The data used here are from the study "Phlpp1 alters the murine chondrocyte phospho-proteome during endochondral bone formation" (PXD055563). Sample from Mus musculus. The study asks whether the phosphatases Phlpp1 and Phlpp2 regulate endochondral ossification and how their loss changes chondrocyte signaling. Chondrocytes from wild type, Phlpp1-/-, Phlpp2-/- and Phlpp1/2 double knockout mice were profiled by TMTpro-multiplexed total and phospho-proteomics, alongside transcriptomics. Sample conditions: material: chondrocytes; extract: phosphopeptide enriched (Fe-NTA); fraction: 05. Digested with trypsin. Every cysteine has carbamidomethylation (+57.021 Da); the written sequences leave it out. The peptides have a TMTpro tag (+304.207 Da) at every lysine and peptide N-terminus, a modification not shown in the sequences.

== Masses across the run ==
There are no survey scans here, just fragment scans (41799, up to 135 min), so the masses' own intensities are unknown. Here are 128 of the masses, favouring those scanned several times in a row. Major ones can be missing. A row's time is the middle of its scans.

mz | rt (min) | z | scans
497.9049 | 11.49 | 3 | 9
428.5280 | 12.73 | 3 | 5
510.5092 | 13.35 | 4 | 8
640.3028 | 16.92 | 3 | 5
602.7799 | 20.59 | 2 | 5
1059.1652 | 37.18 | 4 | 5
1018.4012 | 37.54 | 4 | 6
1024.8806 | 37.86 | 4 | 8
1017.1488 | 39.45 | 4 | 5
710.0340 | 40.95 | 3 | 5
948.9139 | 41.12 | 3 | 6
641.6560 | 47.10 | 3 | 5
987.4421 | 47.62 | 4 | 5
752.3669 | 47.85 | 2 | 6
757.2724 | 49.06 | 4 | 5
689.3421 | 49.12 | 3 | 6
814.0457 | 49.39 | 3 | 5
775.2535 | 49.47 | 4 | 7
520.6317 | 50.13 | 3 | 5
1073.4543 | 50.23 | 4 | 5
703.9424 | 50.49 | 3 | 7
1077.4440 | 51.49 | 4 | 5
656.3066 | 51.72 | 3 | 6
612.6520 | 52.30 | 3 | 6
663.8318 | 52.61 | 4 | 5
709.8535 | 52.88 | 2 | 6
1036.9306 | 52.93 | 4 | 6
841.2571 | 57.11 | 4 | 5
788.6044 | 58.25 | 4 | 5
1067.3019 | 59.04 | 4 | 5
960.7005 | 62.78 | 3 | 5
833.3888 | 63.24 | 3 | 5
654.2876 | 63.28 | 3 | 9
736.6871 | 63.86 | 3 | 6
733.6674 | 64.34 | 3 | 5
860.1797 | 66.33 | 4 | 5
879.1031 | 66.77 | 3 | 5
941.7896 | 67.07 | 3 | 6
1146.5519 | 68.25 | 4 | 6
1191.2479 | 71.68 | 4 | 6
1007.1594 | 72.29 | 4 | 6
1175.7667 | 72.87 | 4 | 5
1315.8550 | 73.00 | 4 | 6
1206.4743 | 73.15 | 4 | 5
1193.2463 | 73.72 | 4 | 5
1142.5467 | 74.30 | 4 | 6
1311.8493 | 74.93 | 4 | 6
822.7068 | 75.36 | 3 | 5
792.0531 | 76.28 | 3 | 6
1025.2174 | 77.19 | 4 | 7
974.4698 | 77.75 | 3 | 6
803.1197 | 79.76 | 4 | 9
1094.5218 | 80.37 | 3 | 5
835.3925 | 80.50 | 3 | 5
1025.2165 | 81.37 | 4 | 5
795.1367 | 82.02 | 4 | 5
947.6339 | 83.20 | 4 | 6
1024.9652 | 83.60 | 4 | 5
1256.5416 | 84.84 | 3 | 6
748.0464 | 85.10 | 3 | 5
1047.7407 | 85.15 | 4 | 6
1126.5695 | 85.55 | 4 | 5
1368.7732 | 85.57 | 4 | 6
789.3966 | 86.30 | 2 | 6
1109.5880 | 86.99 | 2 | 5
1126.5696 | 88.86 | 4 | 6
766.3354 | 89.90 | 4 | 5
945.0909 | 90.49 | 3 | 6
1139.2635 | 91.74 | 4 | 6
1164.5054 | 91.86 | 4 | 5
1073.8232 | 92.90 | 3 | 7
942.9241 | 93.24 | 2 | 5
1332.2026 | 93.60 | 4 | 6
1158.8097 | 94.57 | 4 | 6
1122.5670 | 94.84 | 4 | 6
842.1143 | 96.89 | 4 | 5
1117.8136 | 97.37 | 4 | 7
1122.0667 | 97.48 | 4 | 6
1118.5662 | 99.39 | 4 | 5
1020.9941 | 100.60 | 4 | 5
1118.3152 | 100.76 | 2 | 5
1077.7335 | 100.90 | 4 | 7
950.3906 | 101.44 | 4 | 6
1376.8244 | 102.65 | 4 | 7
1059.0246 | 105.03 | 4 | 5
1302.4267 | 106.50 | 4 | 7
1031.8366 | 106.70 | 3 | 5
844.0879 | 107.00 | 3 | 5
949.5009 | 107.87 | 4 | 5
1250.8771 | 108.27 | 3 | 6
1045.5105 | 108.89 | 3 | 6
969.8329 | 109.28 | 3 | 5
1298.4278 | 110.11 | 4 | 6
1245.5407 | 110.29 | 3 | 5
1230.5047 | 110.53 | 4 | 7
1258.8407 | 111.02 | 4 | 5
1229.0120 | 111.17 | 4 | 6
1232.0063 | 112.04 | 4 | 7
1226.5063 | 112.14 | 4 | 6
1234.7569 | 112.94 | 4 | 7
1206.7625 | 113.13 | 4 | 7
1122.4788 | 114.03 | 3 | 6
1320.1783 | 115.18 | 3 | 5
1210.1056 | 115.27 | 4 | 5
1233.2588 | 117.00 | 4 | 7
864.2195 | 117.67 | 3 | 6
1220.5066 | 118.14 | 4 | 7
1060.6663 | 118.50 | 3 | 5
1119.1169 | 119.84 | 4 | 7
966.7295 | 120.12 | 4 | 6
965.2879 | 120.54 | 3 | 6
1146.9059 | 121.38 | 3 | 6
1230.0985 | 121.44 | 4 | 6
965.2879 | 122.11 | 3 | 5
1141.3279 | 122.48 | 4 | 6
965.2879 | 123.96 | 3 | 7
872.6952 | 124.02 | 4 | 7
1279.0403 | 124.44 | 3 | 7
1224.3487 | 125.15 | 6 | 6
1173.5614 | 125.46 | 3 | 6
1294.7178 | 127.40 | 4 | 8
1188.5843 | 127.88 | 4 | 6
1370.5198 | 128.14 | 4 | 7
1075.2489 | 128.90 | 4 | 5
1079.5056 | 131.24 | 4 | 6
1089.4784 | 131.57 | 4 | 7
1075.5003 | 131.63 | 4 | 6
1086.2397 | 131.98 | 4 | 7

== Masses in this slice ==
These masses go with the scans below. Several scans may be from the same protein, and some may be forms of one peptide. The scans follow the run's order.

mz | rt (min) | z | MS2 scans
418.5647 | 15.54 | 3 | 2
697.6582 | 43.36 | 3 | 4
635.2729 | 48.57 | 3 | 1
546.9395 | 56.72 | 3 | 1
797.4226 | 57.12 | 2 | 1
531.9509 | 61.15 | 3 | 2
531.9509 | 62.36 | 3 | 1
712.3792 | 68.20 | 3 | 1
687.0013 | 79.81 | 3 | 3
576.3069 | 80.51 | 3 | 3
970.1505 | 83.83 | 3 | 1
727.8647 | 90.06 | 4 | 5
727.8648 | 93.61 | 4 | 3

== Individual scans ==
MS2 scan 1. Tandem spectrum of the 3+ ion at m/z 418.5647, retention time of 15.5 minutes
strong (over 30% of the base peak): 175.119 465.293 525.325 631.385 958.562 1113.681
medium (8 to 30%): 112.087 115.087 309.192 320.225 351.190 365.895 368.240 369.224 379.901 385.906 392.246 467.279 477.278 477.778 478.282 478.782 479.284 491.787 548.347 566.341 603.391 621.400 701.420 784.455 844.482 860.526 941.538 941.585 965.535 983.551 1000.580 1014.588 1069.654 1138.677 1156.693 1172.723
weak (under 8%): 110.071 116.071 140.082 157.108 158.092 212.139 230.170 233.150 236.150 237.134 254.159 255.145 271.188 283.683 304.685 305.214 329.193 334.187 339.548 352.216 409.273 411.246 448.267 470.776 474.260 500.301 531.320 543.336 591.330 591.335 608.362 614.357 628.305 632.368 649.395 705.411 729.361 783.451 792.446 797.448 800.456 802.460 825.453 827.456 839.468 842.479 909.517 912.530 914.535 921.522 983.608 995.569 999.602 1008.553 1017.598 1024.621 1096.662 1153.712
Ranked matches:
#1 SRT(ph)PPRR [fairly confident, 95%]
Assignments: 112.087 immonium R-NH3, 157.108 y1-H2O, 158.092 y1-NH3, 175.119 y1, 304.685 y5-H3PO4(2+), 305.214 intact tag, 385.906 prec-H3PO4(3+), 392.246 b1, 411.246 y3-NH3, 525.325 y4, 531.320 b2-NH3, 548.347 b2, 608.362 y5-H3PO4, 631.385 b3-H3PO4, 729.361 b3

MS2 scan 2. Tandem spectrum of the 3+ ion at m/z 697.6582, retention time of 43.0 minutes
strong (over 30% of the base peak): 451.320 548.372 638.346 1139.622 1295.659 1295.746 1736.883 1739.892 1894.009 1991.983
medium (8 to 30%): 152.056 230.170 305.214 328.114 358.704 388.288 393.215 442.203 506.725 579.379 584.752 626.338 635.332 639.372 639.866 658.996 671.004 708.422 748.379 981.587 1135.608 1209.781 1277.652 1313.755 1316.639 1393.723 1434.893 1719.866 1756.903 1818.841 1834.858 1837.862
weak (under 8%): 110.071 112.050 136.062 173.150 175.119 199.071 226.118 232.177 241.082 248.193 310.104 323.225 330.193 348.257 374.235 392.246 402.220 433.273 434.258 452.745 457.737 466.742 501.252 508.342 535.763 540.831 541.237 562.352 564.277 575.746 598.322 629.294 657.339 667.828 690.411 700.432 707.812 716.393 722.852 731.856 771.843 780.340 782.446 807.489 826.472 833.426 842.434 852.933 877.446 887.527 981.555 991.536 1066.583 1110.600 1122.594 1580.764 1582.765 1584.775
Ranked matches:
#1 ERS(ph)GS(ph)ESSVEQK [fairly confident, 90%]
Assignments: 305.214 intact tag, 330.193 b3-H3PO4(2+), 358.704 b4-H3PO4(2+), 434.258 b1, 442.203 b5-H3PO4(2+), 451.320 y1, 506.725 b6-H3PO4(2+), 562.352 y2-NH3, 579.379 y2, 690.411 y3-H2O, 707.812 b10-H3PO4(2+), 708.422 y3, 771.843 b11-H3PO4(2+), 807.489 y4, 981.555 y6, 1110.600 y7

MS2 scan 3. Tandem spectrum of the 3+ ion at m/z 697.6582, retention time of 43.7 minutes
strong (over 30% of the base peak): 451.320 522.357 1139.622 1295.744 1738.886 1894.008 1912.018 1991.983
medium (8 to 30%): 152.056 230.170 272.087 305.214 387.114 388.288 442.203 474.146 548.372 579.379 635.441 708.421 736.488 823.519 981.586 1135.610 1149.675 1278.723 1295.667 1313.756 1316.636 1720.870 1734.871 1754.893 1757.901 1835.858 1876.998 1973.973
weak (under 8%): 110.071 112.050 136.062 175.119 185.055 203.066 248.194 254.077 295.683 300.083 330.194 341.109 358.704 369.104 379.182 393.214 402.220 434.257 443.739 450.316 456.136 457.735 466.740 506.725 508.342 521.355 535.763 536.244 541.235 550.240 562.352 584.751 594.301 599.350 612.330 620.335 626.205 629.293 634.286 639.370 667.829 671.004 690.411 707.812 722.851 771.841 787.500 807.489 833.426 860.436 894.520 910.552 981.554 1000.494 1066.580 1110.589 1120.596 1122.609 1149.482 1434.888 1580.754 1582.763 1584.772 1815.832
Same precursor as scan 2. Recurring here: that scan's b1, y1, y2, y3, y4, y6 and y7.
Ranked matches:
#1 ERS(ph)GS(ph)ESSVEQK [confident, 98%]
Assignments: 295.683 b2(2+), 305.214 intact tag, 330.194 b3-H3PO4(2+), 358.704 b4-H3PO4(2+), 379.182 b3(2+), 434.257 b1, 442.203 b5-H3PO4(2+), 451.320 y1, 506.725 b6-H3PO4(2+), 550.240 b7-H3PO4(2+), 562.352 y2-NH3, 579.379 y2, 690.411 y3-H2O, 707.812 b10-H3PO4(2+), 708.421 y3, 771.841 b11-H3PO4(2+), 807.489 y4, 894.520 y5, 981.554 y6, 1110.589 y7

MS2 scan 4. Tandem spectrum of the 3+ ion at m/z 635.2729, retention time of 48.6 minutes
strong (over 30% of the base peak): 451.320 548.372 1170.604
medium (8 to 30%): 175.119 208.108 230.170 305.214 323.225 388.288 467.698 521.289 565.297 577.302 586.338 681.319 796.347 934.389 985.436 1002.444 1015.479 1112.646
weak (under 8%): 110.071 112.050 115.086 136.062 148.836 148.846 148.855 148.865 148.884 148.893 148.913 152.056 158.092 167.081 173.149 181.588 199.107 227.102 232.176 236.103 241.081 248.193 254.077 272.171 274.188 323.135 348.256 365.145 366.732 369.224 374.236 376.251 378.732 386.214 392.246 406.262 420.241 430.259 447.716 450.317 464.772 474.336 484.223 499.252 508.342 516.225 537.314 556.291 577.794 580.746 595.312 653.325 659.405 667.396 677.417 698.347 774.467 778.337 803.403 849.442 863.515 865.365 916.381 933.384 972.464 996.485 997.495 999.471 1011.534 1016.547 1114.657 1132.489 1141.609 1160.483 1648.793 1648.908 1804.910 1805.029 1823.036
Ranked matches:
#1 SECDS(ph)S(ph)PEPK [confident, 99%]
Assignments: 305.214 intact tag, 378.732 y4-H2O(2+), 392.246 b1, 451.320 y1, 521.289 b2, 548.372 y2, 653.325 a3, 659.405 y3-H2O, 677.417 y3, 681.319 b3, 774.467 y4, 778.337 b4-H2O, 796.347 b4, 865.365 b5-H3PO4

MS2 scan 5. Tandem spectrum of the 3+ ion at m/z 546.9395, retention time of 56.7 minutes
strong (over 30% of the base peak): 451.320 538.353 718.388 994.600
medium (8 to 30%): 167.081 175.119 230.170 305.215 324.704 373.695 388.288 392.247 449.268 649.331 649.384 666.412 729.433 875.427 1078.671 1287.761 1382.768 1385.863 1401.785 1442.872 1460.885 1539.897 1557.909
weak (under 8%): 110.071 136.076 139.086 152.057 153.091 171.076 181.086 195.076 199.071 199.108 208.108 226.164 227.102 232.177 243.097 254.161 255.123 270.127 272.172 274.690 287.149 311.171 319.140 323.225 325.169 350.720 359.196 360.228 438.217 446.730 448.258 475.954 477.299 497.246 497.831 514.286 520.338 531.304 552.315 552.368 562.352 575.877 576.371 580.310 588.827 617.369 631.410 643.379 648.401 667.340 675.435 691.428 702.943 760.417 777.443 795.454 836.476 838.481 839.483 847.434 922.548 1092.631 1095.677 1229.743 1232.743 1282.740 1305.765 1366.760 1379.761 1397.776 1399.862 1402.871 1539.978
Ranked matches:
#1 SGMS(ph)PEQSK [confident, 99%]
Assignments: 226.164 y1(2+), 305.215 intact tag, 324.704 y3-H2O(2+), 392.247 b1, 449.268 b2, 451.320 y1, 514.286 prec-H3PO4(3+), 520.338 y2-H2O, 538.353 y2, 552.315 a3, 580.310 b3, 648.401 y3-H2O, 649.331 b4-H3PO4, 649.384 y3-NH3, 666.412 y3, 777.443 y4-H2O, 795.454 y4, 875.427 b6-H3PO4

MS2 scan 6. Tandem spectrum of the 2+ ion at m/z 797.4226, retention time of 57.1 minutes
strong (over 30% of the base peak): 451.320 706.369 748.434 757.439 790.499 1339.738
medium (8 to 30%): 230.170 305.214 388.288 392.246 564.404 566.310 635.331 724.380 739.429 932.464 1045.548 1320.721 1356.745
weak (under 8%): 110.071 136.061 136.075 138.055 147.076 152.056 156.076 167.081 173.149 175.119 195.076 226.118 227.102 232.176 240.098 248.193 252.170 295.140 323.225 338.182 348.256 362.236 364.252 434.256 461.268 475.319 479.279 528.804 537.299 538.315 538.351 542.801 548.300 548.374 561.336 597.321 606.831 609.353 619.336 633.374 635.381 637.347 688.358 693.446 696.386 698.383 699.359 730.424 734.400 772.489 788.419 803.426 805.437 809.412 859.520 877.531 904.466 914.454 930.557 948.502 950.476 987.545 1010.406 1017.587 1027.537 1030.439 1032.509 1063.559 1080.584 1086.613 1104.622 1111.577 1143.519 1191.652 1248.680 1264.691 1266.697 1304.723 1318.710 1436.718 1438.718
Ranked matches:
#1 SSSAS(ph)PELK [confident, 99%]
Assignments: 227.102 int(PE), 305.214 intact tag, 364.252 a1, 392.246 b1, 451.320 y1, 461.268 b2-H2O, 479.279 b2, 538.315 a3, 548.300 b3-H2O, 564.404 y2, 566.310 b3, 609.353 a4, 619.336 b4-H2O, 637.347 b4, 693.446 y3, 706.369 b5-H3PO4, 748.434 prec-H3PO4(2+), 772.489 y4-H2O, 788.419 prec-H2O(2+), 790.499 y4, 803.426 b6-H3PO4, 859.520 y5-H3PO4, 930.557 y6-H3PO4, 932.464 b7-H3PO4, 1017.587 y7-H3PO4, 1030.439 b7, 1045.548 b8-H3PO4, 1104.622 y8-H3PO4, 1143.519 b8

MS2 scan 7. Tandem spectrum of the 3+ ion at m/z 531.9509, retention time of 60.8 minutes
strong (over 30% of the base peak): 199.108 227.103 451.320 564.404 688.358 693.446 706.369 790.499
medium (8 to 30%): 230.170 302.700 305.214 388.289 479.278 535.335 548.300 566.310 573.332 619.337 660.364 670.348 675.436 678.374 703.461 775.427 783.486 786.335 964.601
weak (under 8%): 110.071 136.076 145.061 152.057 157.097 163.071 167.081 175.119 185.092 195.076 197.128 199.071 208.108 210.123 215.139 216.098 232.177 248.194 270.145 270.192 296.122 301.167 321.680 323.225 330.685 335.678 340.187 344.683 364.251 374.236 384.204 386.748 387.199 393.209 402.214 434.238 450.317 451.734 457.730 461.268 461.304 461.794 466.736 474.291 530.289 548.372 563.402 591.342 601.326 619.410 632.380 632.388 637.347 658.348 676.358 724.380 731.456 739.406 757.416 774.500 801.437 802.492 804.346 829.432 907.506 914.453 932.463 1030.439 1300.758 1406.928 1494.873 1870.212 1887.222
Same neutral mass as scan 6, in a different charge state, but 4 min later. The peaks in common include scan 6's b2, b3, b4, b7, y1, y2, y3 and y4.
Ranked matches:
#1 SSSAS(ph)PELK [confident, 98%]
Assignments: 199.108 int(PE-CO), 227.103 int(PE), 305.214 intact tag, 340.187 int(PEL), 364.251 a1, 386.748 y4-H2O(2+), 451.320 y1, 461.268 b2-H2O, 479.278 b2, 548.300 b3-H2O, 564.404 y2, 566.310 b3, 619.337 b4-H2O, 637.347 b4, 675.436 y3-H2O, 693.446 y3, 706.369 b5-H3PO4, 786.335 b5-H2O, 790.499 y4, 804.346 b5, 932.463 b7-H3PO4, 1030.439 b7

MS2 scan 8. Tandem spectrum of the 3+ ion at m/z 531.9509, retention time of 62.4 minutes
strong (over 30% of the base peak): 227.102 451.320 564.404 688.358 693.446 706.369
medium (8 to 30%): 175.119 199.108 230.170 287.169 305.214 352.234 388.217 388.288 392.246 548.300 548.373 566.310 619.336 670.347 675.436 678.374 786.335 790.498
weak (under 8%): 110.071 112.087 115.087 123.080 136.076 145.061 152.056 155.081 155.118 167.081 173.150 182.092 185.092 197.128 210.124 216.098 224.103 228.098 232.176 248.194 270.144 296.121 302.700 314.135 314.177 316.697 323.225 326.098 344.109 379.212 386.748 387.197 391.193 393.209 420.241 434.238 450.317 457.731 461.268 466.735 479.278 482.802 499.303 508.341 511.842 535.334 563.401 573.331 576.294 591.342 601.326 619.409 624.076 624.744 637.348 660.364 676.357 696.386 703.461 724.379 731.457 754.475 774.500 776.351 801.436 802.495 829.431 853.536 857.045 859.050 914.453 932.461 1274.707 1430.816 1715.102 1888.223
Same precursor as scan 7, but 2 min later. Shared peaks include that scan's b2, b3, b4, y1, y2, y3 and y4.
Ranked matches:
#1 SSSAS(ph)PELK [confident, 98%]
Assignments: 199.108 int(PE-CO), 227.102 int(PE), 305.214 intact tag, 386.748 y4-H2O(2+), 392.246 b1, 451.320 y1, 461.268 b2-H2O, 479.278 b2, 548.300 b3-H2O, 564.404 y2, 566.310 b3, 619.336 b4-H2O, 637.348 b4, 675.436 y3-H2O, 693.446 y3, 706.369 b5-H3PO4, 786.335 b5-H2O, 790.498 y4, 932.461 b7-H3PO4

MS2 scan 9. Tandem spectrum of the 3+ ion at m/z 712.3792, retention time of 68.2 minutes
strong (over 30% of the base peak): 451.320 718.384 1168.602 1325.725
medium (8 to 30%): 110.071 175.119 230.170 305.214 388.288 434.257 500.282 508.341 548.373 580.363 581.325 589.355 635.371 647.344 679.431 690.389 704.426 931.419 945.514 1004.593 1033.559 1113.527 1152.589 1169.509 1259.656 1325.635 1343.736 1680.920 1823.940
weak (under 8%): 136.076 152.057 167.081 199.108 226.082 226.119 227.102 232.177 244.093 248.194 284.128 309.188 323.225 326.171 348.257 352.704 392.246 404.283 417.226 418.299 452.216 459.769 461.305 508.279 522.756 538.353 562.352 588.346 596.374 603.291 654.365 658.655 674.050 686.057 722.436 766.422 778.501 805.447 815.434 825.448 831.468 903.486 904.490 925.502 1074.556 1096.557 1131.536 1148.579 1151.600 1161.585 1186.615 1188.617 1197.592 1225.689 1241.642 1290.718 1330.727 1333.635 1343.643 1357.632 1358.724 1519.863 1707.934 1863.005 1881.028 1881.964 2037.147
Ranked matches:
#1 RSS(ph)SELSPEVVEK [tentative, 55%]
#2 RS(ph)SSELSPEVVEK [doubtful, 30%]
#3 RSSS(ph)ELSPEVVEK [doubtful, 15%]
These differ only in where the modification sits.
Assignments (top candidate): 305.214 intact tag, 309.188 b3-H3PO4(2+), 352.704 b4-H3PO4(2+), 417.226 b5-H3PO4(2+), 451.320 y1, 522.756 b6(2+), 562.352 y2-H2O, 580.363 y2, 679.431 y3, 778.501 y4, 931.419 b5, 1004.593 y6, 1033.559 b7-H3PO4, 1113.527 b7-H2O, 1131.536 b7, 1259.656 b9-H3PO4, 1357.632 b9, 1358.724 b10-H3PO4

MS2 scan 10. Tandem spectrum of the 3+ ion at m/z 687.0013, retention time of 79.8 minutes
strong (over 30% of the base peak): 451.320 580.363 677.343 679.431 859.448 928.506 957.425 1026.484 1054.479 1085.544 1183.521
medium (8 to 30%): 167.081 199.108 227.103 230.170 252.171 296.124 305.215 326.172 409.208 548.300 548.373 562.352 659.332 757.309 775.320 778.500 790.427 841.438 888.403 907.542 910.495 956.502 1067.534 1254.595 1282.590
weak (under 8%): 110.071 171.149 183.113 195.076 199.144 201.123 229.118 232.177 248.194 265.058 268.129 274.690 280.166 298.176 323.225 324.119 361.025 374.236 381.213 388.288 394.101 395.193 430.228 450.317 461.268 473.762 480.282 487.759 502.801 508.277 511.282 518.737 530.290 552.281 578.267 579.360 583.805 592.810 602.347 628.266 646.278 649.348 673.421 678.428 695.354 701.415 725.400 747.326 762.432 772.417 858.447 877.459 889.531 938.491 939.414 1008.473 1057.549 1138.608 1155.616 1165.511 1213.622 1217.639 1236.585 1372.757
Ranked matches:
#1 S(ph)SSELS(ph)PEVVEK [leaning, 70%]
#2 SS(ph)SELS(ph)PEVVEK [doubtful, 25%]
These differ only in where the modification sits.
Assignments (top candidate): 171.149 int(VV-CO), 199.108 int(PE-CO), 199.144 int(VV), 201.123 int(EV-CO), 227.103 int(PE), 229.118 int(EV), 265.058 int(S(ph)P), 305.215 intact tag, 326.172 int(PEV), 394.101 int(S(ph)PE), 451.320 y1, 461.268 b2-H3PO4, 502.801 y6(2+), 548.300 b3-H3PO4, 562.352 y2-H2O, 580.363 y2, 628.266 b3-H2O, 646.278 b3, 677.343 b4-H3PO4, 679.431 y3, 747.326 a4, 757.309 b4-H2O, 775.320 b4, 778.500 y4, 790.427 b5-H3PO4, 888.403 b5, 889.531 y5-H2O, 907.542 y5, 957.425 b6-H3PO4, 1054.479 b7-H3PO4, 1183.521 b8-H3PO4, 1282.590 b9-H3PO4

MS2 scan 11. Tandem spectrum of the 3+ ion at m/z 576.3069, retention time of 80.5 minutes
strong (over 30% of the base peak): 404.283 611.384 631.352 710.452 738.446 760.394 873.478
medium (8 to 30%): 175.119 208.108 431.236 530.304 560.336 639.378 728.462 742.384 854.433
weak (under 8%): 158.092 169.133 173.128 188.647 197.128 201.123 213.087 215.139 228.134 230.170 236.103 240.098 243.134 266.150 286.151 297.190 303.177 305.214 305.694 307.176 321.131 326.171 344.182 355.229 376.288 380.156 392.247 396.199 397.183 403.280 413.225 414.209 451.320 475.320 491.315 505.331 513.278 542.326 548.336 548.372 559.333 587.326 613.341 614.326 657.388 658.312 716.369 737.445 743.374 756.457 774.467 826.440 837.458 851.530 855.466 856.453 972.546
Ranked matches:
#1 VSS(ph)PVLETVQQR [confident, 99%]
Assignments: 158.092 y1-NH3, 169.133 int(PV-CO), 173.128 int(TV-CO), 175.119 y1, 197.128 int(PV), 201.123 int(TV), 215.139 int(LE-CO), 228.134 int(VQ), 243.134 int(LE), 286.151 y2-NH3, 303.177 y2, 305.214 intact tag, 307.176 y5-H2O(2+), 326.171 int(LET-H2O), 344.182 int(LET), 376.288 a1, 404.283 b1, 413.225 y3-H2O, 414.209 y3-NH3, 431.236 y3, 491.315 b2, 513.278 y4-NH3, 530.304 y4, 560.336 b3-H3PO4, 613.341 y5-H2O, 614.326 y5-NH3, 631.352 y5, 657.388 b4-H3PO4, 658.312 b3, 742.384 y6-H2O, 743.374 y6-NH3, 756.457 b5-H3PO4, 760.394 y6, 826.440 a5, 854.433 b5, 855.466 y7-H2O, 856.453 y7-NH3, 873.478 y7, 972.546 y8

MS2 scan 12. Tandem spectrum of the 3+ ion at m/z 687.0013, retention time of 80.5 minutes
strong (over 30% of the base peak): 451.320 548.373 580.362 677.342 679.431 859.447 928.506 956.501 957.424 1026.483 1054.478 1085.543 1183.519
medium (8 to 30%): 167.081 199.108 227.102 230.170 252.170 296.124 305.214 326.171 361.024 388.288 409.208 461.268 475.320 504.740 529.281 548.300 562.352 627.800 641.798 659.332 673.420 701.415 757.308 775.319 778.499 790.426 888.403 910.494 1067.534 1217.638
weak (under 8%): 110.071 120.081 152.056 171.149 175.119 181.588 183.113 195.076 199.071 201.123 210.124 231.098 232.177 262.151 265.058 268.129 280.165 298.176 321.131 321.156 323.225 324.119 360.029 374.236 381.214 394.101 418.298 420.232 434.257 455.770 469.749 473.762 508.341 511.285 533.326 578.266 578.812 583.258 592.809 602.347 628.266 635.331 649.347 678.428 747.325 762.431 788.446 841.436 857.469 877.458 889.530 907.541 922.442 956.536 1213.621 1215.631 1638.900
Ranked matches:
#1 S(ph)SSELS(ph)PEVVEK [tentative, 60%]
#2 SS(ph)SELS(ph)PEVVEK [doubtful, 35%]
#3 SSS(ph)ELS(ph)PEVVEK [doubtful, 5%]
These differ only in where the modification sits.
Assignments (top candidate): 199.108 int(PE-CO), 227.102 int(PE), 265.058 int(S(ph)P), 305.214 intact tag, 326.171 int(PEV), 394.101 int(S(ph)PE), 451.320 y1, 461.268 b2-H3PO4, 548.300 b3-H3PO4, 562.352 y2-H2O, 580.362 y2, 628.266 b3-H2O, 677.342 b4-H3PO4, 679.431 y3, 747.325 a4, 757.308 b4-H2O, 775.319 b4, 778.499 y4, 790.426 b5-H3PO4, 888.403 b5, 889.530 y5-H2O, 907.541 y5, 957.424 b6-H3PO4, 1054.478 b7-H3PO4, 1183.519 b8-H3PO4

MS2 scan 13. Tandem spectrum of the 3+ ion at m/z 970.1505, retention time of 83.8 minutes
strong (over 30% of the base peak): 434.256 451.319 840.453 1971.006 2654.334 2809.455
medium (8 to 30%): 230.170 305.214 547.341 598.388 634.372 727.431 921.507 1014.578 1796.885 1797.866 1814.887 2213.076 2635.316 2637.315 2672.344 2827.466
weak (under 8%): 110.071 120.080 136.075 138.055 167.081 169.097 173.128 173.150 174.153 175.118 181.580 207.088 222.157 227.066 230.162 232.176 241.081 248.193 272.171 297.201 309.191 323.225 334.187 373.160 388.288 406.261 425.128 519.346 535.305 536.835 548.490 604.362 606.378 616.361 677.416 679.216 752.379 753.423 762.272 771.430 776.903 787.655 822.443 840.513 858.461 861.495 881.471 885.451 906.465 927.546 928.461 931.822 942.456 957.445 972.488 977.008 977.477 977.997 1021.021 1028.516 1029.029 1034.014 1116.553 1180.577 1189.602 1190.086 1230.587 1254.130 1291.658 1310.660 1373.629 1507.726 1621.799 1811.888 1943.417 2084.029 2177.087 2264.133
Ranked matches:
#1 ELSHSPPRENS(ph)FESSLEFK [fairly confident, 90%]
Assignments: 110.071 immonium H, 120.080 immonium F, 305.214 intact tag, 406.261 a1, 434.256 b1, 451.319 y1, 519.346 a2, 547.341 b2, 598.388 y2, 606.378 a3, 616.361 b3-H2O, 634.372 b3, 727.431 y3, 753.423 b4-H2O, 771.430 b4, 840.453 b5-H2O, 840.513 y4, 858.461 b5, 927.546 y5, 942.456 b14-H3PO4(2+), 977.008 y14-H3PO4(2+), 1014.578 y6, 1180.577 b18-H3PO4(2+), 1796.885 b13-H3PO4, 2084.029 b16-H3PO4, 2177.087 y16-H3PO4, 2213.076 b17-H3PO4, 2264.133 y17-H3PO4

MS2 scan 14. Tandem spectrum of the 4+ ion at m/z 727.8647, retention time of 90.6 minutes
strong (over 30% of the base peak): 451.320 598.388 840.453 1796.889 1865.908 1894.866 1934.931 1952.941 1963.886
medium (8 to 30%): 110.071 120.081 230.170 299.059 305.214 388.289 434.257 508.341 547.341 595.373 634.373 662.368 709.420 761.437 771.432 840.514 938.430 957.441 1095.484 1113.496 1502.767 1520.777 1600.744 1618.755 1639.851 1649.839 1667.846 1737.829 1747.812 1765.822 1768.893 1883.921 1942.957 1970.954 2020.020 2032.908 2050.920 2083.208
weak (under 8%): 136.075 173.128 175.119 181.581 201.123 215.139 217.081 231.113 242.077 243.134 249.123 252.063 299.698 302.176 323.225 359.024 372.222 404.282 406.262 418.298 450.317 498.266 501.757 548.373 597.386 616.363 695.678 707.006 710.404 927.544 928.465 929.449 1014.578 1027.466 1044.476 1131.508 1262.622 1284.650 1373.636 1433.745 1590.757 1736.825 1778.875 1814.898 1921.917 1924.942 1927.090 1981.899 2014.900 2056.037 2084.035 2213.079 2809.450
The same neutral mass as scan 13, at another charge, but 7 min later. A modification may sit on another residue here, which would move the fragments between the two sites. The peaks in common include that scan's b2, b3, b4, y1, y2, y4, y5 and y6.
Ranked matches:
#1 ELSHS(ph)PPRENSFESSLEFK [confident, 99%]
Assignments: 110.071 immonium H, 120.081 immonium F, 173.128 int(LS-CO), 201.123 int(LS), 215.139 int(LE-CO), 217.081 int(ES), 243.134 int(LE), 299.698 y2(2+), 305.214 intact tag, 406.262 a1, 434.257 b1, 451.320 y1, 547.341 b2, 598.388 y2, 616.363 b3-H2O, 634.373 b3, 709.420 y3-H2O, 710.404 y3-NH3, 771.432 b4, 840.453 b5-H3PO4, 840.514 y4, 927.544 y5, 938.430 b5, 1014.578 y6, 1433.745 b10-H3PO4, 1520.777 b11-H3PO4, 1590.757 a11, 1600.744 b11-H2O, 1618.755 b11, 1667.846 b12-H3PO4, 1737.829 a12, 1747.812 b12-H2O, 1765.822 b12, 1796.889 b13-H3PO4, 1883.921 b14-H3PO4, 1894.866 b13, 1963.886 b14-H2O, 1970.954 b15-H3PO4, 1981.899 b14, 2050.920 b15-H2O, 2084.035 b16-H3PO4, 2213.079 b17-H3PO4

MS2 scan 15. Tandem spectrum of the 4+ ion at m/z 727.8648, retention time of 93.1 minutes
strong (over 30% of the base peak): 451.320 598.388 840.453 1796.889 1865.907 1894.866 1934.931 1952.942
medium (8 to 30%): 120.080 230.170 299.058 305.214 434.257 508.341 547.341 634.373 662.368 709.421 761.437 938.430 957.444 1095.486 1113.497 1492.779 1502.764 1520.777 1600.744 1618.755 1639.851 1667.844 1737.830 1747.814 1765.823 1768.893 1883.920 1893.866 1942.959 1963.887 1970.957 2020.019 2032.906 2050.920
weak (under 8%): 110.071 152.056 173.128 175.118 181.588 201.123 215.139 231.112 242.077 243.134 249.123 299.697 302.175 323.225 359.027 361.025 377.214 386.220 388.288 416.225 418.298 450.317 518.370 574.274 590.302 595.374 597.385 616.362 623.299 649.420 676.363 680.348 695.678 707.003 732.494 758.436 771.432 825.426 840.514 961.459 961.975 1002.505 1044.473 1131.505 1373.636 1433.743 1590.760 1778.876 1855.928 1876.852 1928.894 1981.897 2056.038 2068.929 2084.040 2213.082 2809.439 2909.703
The same precursor as scan 14, but 3 min later. Recurring here: that scan's b11, b12, b13, b14, y1, y2, y2(2+) and y4.
Ranked matches:
#1 ELSHS(ph)PPRENSFESSLEFK [confident, 99%]
Assignments: 110.071 immonium H, 120.080 immonium F, 173.128 int(LS-CO), 201.123 int(LS), 215.139 int(LE-CO), 243.134 int(LE), 299.697 y2(2+), 305.214 intact tag, 377.214 b4-H2O(2+), 386.220 b4(2+), 434.257 b1, 451.320 y1, 547.341 b2, 598.388 y2, 616.362 b3-H2O, 634.373 b3, 709.421 y3-H2O, 771.432 b4, 840.453 b5-H3PO4, 840.514 y4, 938.430 b5, 1433.743 b10-H3PO4, 1520.777 b11-H3PO4, 1590.760 a11, 1600.744 b11-H2O, 1618.755 b11, 1667.844 b12-H3PO4, 1737.830 a12, 1747.814 b12-H2O, 1765.823 b12, 1796.889 b13-H3PO4, 1876.852 b13-H2O, 1883.920 b14-H3PO4, 1894.866 b13, 1963.887 b14-H2O, 1970.957 b15-H3PO4, 1981.897 b14, 2050.920 b15-H2O, 2068.929 b15, 2084.040 b16-H3PO4, 2213.082 b17-H3PO4

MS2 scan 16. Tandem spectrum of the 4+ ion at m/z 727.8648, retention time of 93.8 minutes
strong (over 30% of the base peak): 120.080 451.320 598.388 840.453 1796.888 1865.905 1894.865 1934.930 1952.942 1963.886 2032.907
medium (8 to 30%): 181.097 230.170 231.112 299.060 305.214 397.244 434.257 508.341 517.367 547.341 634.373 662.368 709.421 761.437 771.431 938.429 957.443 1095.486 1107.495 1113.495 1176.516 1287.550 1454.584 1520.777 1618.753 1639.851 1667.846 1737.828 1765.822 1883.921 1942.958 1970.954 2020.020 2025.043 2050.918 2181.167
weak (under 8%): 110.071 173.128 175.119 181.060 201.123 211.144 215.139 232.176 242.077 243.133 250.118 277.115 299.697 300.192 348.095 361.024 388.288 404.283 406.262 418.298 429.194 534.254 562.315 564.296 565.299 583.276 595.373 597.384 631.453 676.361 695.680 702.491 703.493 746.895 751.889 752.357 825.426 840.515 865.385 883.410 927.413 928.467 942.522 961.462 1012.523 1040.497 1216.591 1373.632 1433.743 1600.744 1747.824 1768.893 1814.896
The same precursor as scan 15. The peaks in common include that scan's b5, b11, b12, b13, y1, y2, y2(2+) and y4.
Ranked matches:
#1 ELSHS(ph)PPRENSFESSLEFK [confident, 99%]
Assignments: 110.071 immonium H, 120.080 immonium F, 173.128 int(LS-CO), 201.123 int(LS), 215.139 int(LE-CO), 243.133 int(LE), 299.697 y2(2+), 305.214 intact tag, 406.262 a1, 434.257 b1, 451.320 y1, 547.341 b2, 598.388 y2, 634.373 b3, 709.421 y3-H2O, 771.431 b4, 840.453 b5-H3PO4, 840.515 y4, 883.410 b12(2+), 938.429 b5, 1433.743 b10-H3PO4, 1520.777 b11-H3PO4, 1600.744 b11-H2O, 1618.753 b11, 1667.846 b12-H3PO4, 1737.828 a12, 1747.824 b12-H2O, 1765.822 b12, 1796.888 b13-H3PO4, 1883.921 b14-H3PO4, 1894.865 b13, 1963.886 b14-H2O, 1970.954 b15-H3PO4, 2050.918 b15-H2O

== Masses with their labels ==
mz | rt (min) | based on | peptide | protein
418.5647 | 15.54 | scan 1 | SRT(ph)PPRR | Srrm2 (or a close relative)
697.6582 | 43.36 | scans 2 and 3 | ERS(ph)GS(ph)ESSVEQK | Srrm2
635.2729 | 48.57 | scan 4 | SECDS(ph)S(ph)PEPK | Srrm2
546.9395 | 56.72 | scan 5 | SGMS(ph)PEQSK | Srrm2
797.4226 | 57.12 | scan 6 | SSSAS(ph)PELK | Srrm2
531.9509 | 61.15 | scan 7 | SSSAS(ph)PELK | Srrm2
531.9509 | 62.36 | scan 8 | SSSAS(ph)PELK | Srrm2
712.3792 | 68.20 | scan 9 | RSS(ph)SELSPEVVEK (site uncertain) | Srrm2
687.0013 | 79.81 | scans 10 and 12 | S(ph)SSELS(ph)PEVVEK (site uncertain) | Srrm2
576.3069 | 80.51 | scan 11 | VSS(ph)PVLETVQQR | Srrm2
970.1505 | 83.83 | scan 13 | ELSHSPPRENS(ph)FESSLEFK | Srrm2
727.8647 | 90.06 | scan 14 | ELSHS(ph)PPRENSFESSLEFK | Srrm2
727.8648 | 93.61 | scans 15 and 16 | ELSHS(ph)PPRENSFESSLEFK | Srrm2

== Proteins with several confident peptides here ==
- Scans 1, 2, 3, 4, 5, 6, 7, 8, 9, 10, 11, 12, 13, 14, 15 and 16: 9 peptides of Serine/arginine repetitive matrix protein 2 (Srrm2, Q8BTI8). These scans cover residues 1094-1102, 1274-1292, 1337-1349, 1358-1369, 1376-1384, 1434-1443, 1471-1482 and 1674-1680 of its 2703 residues. 1 of the peptides could also come from a close relative.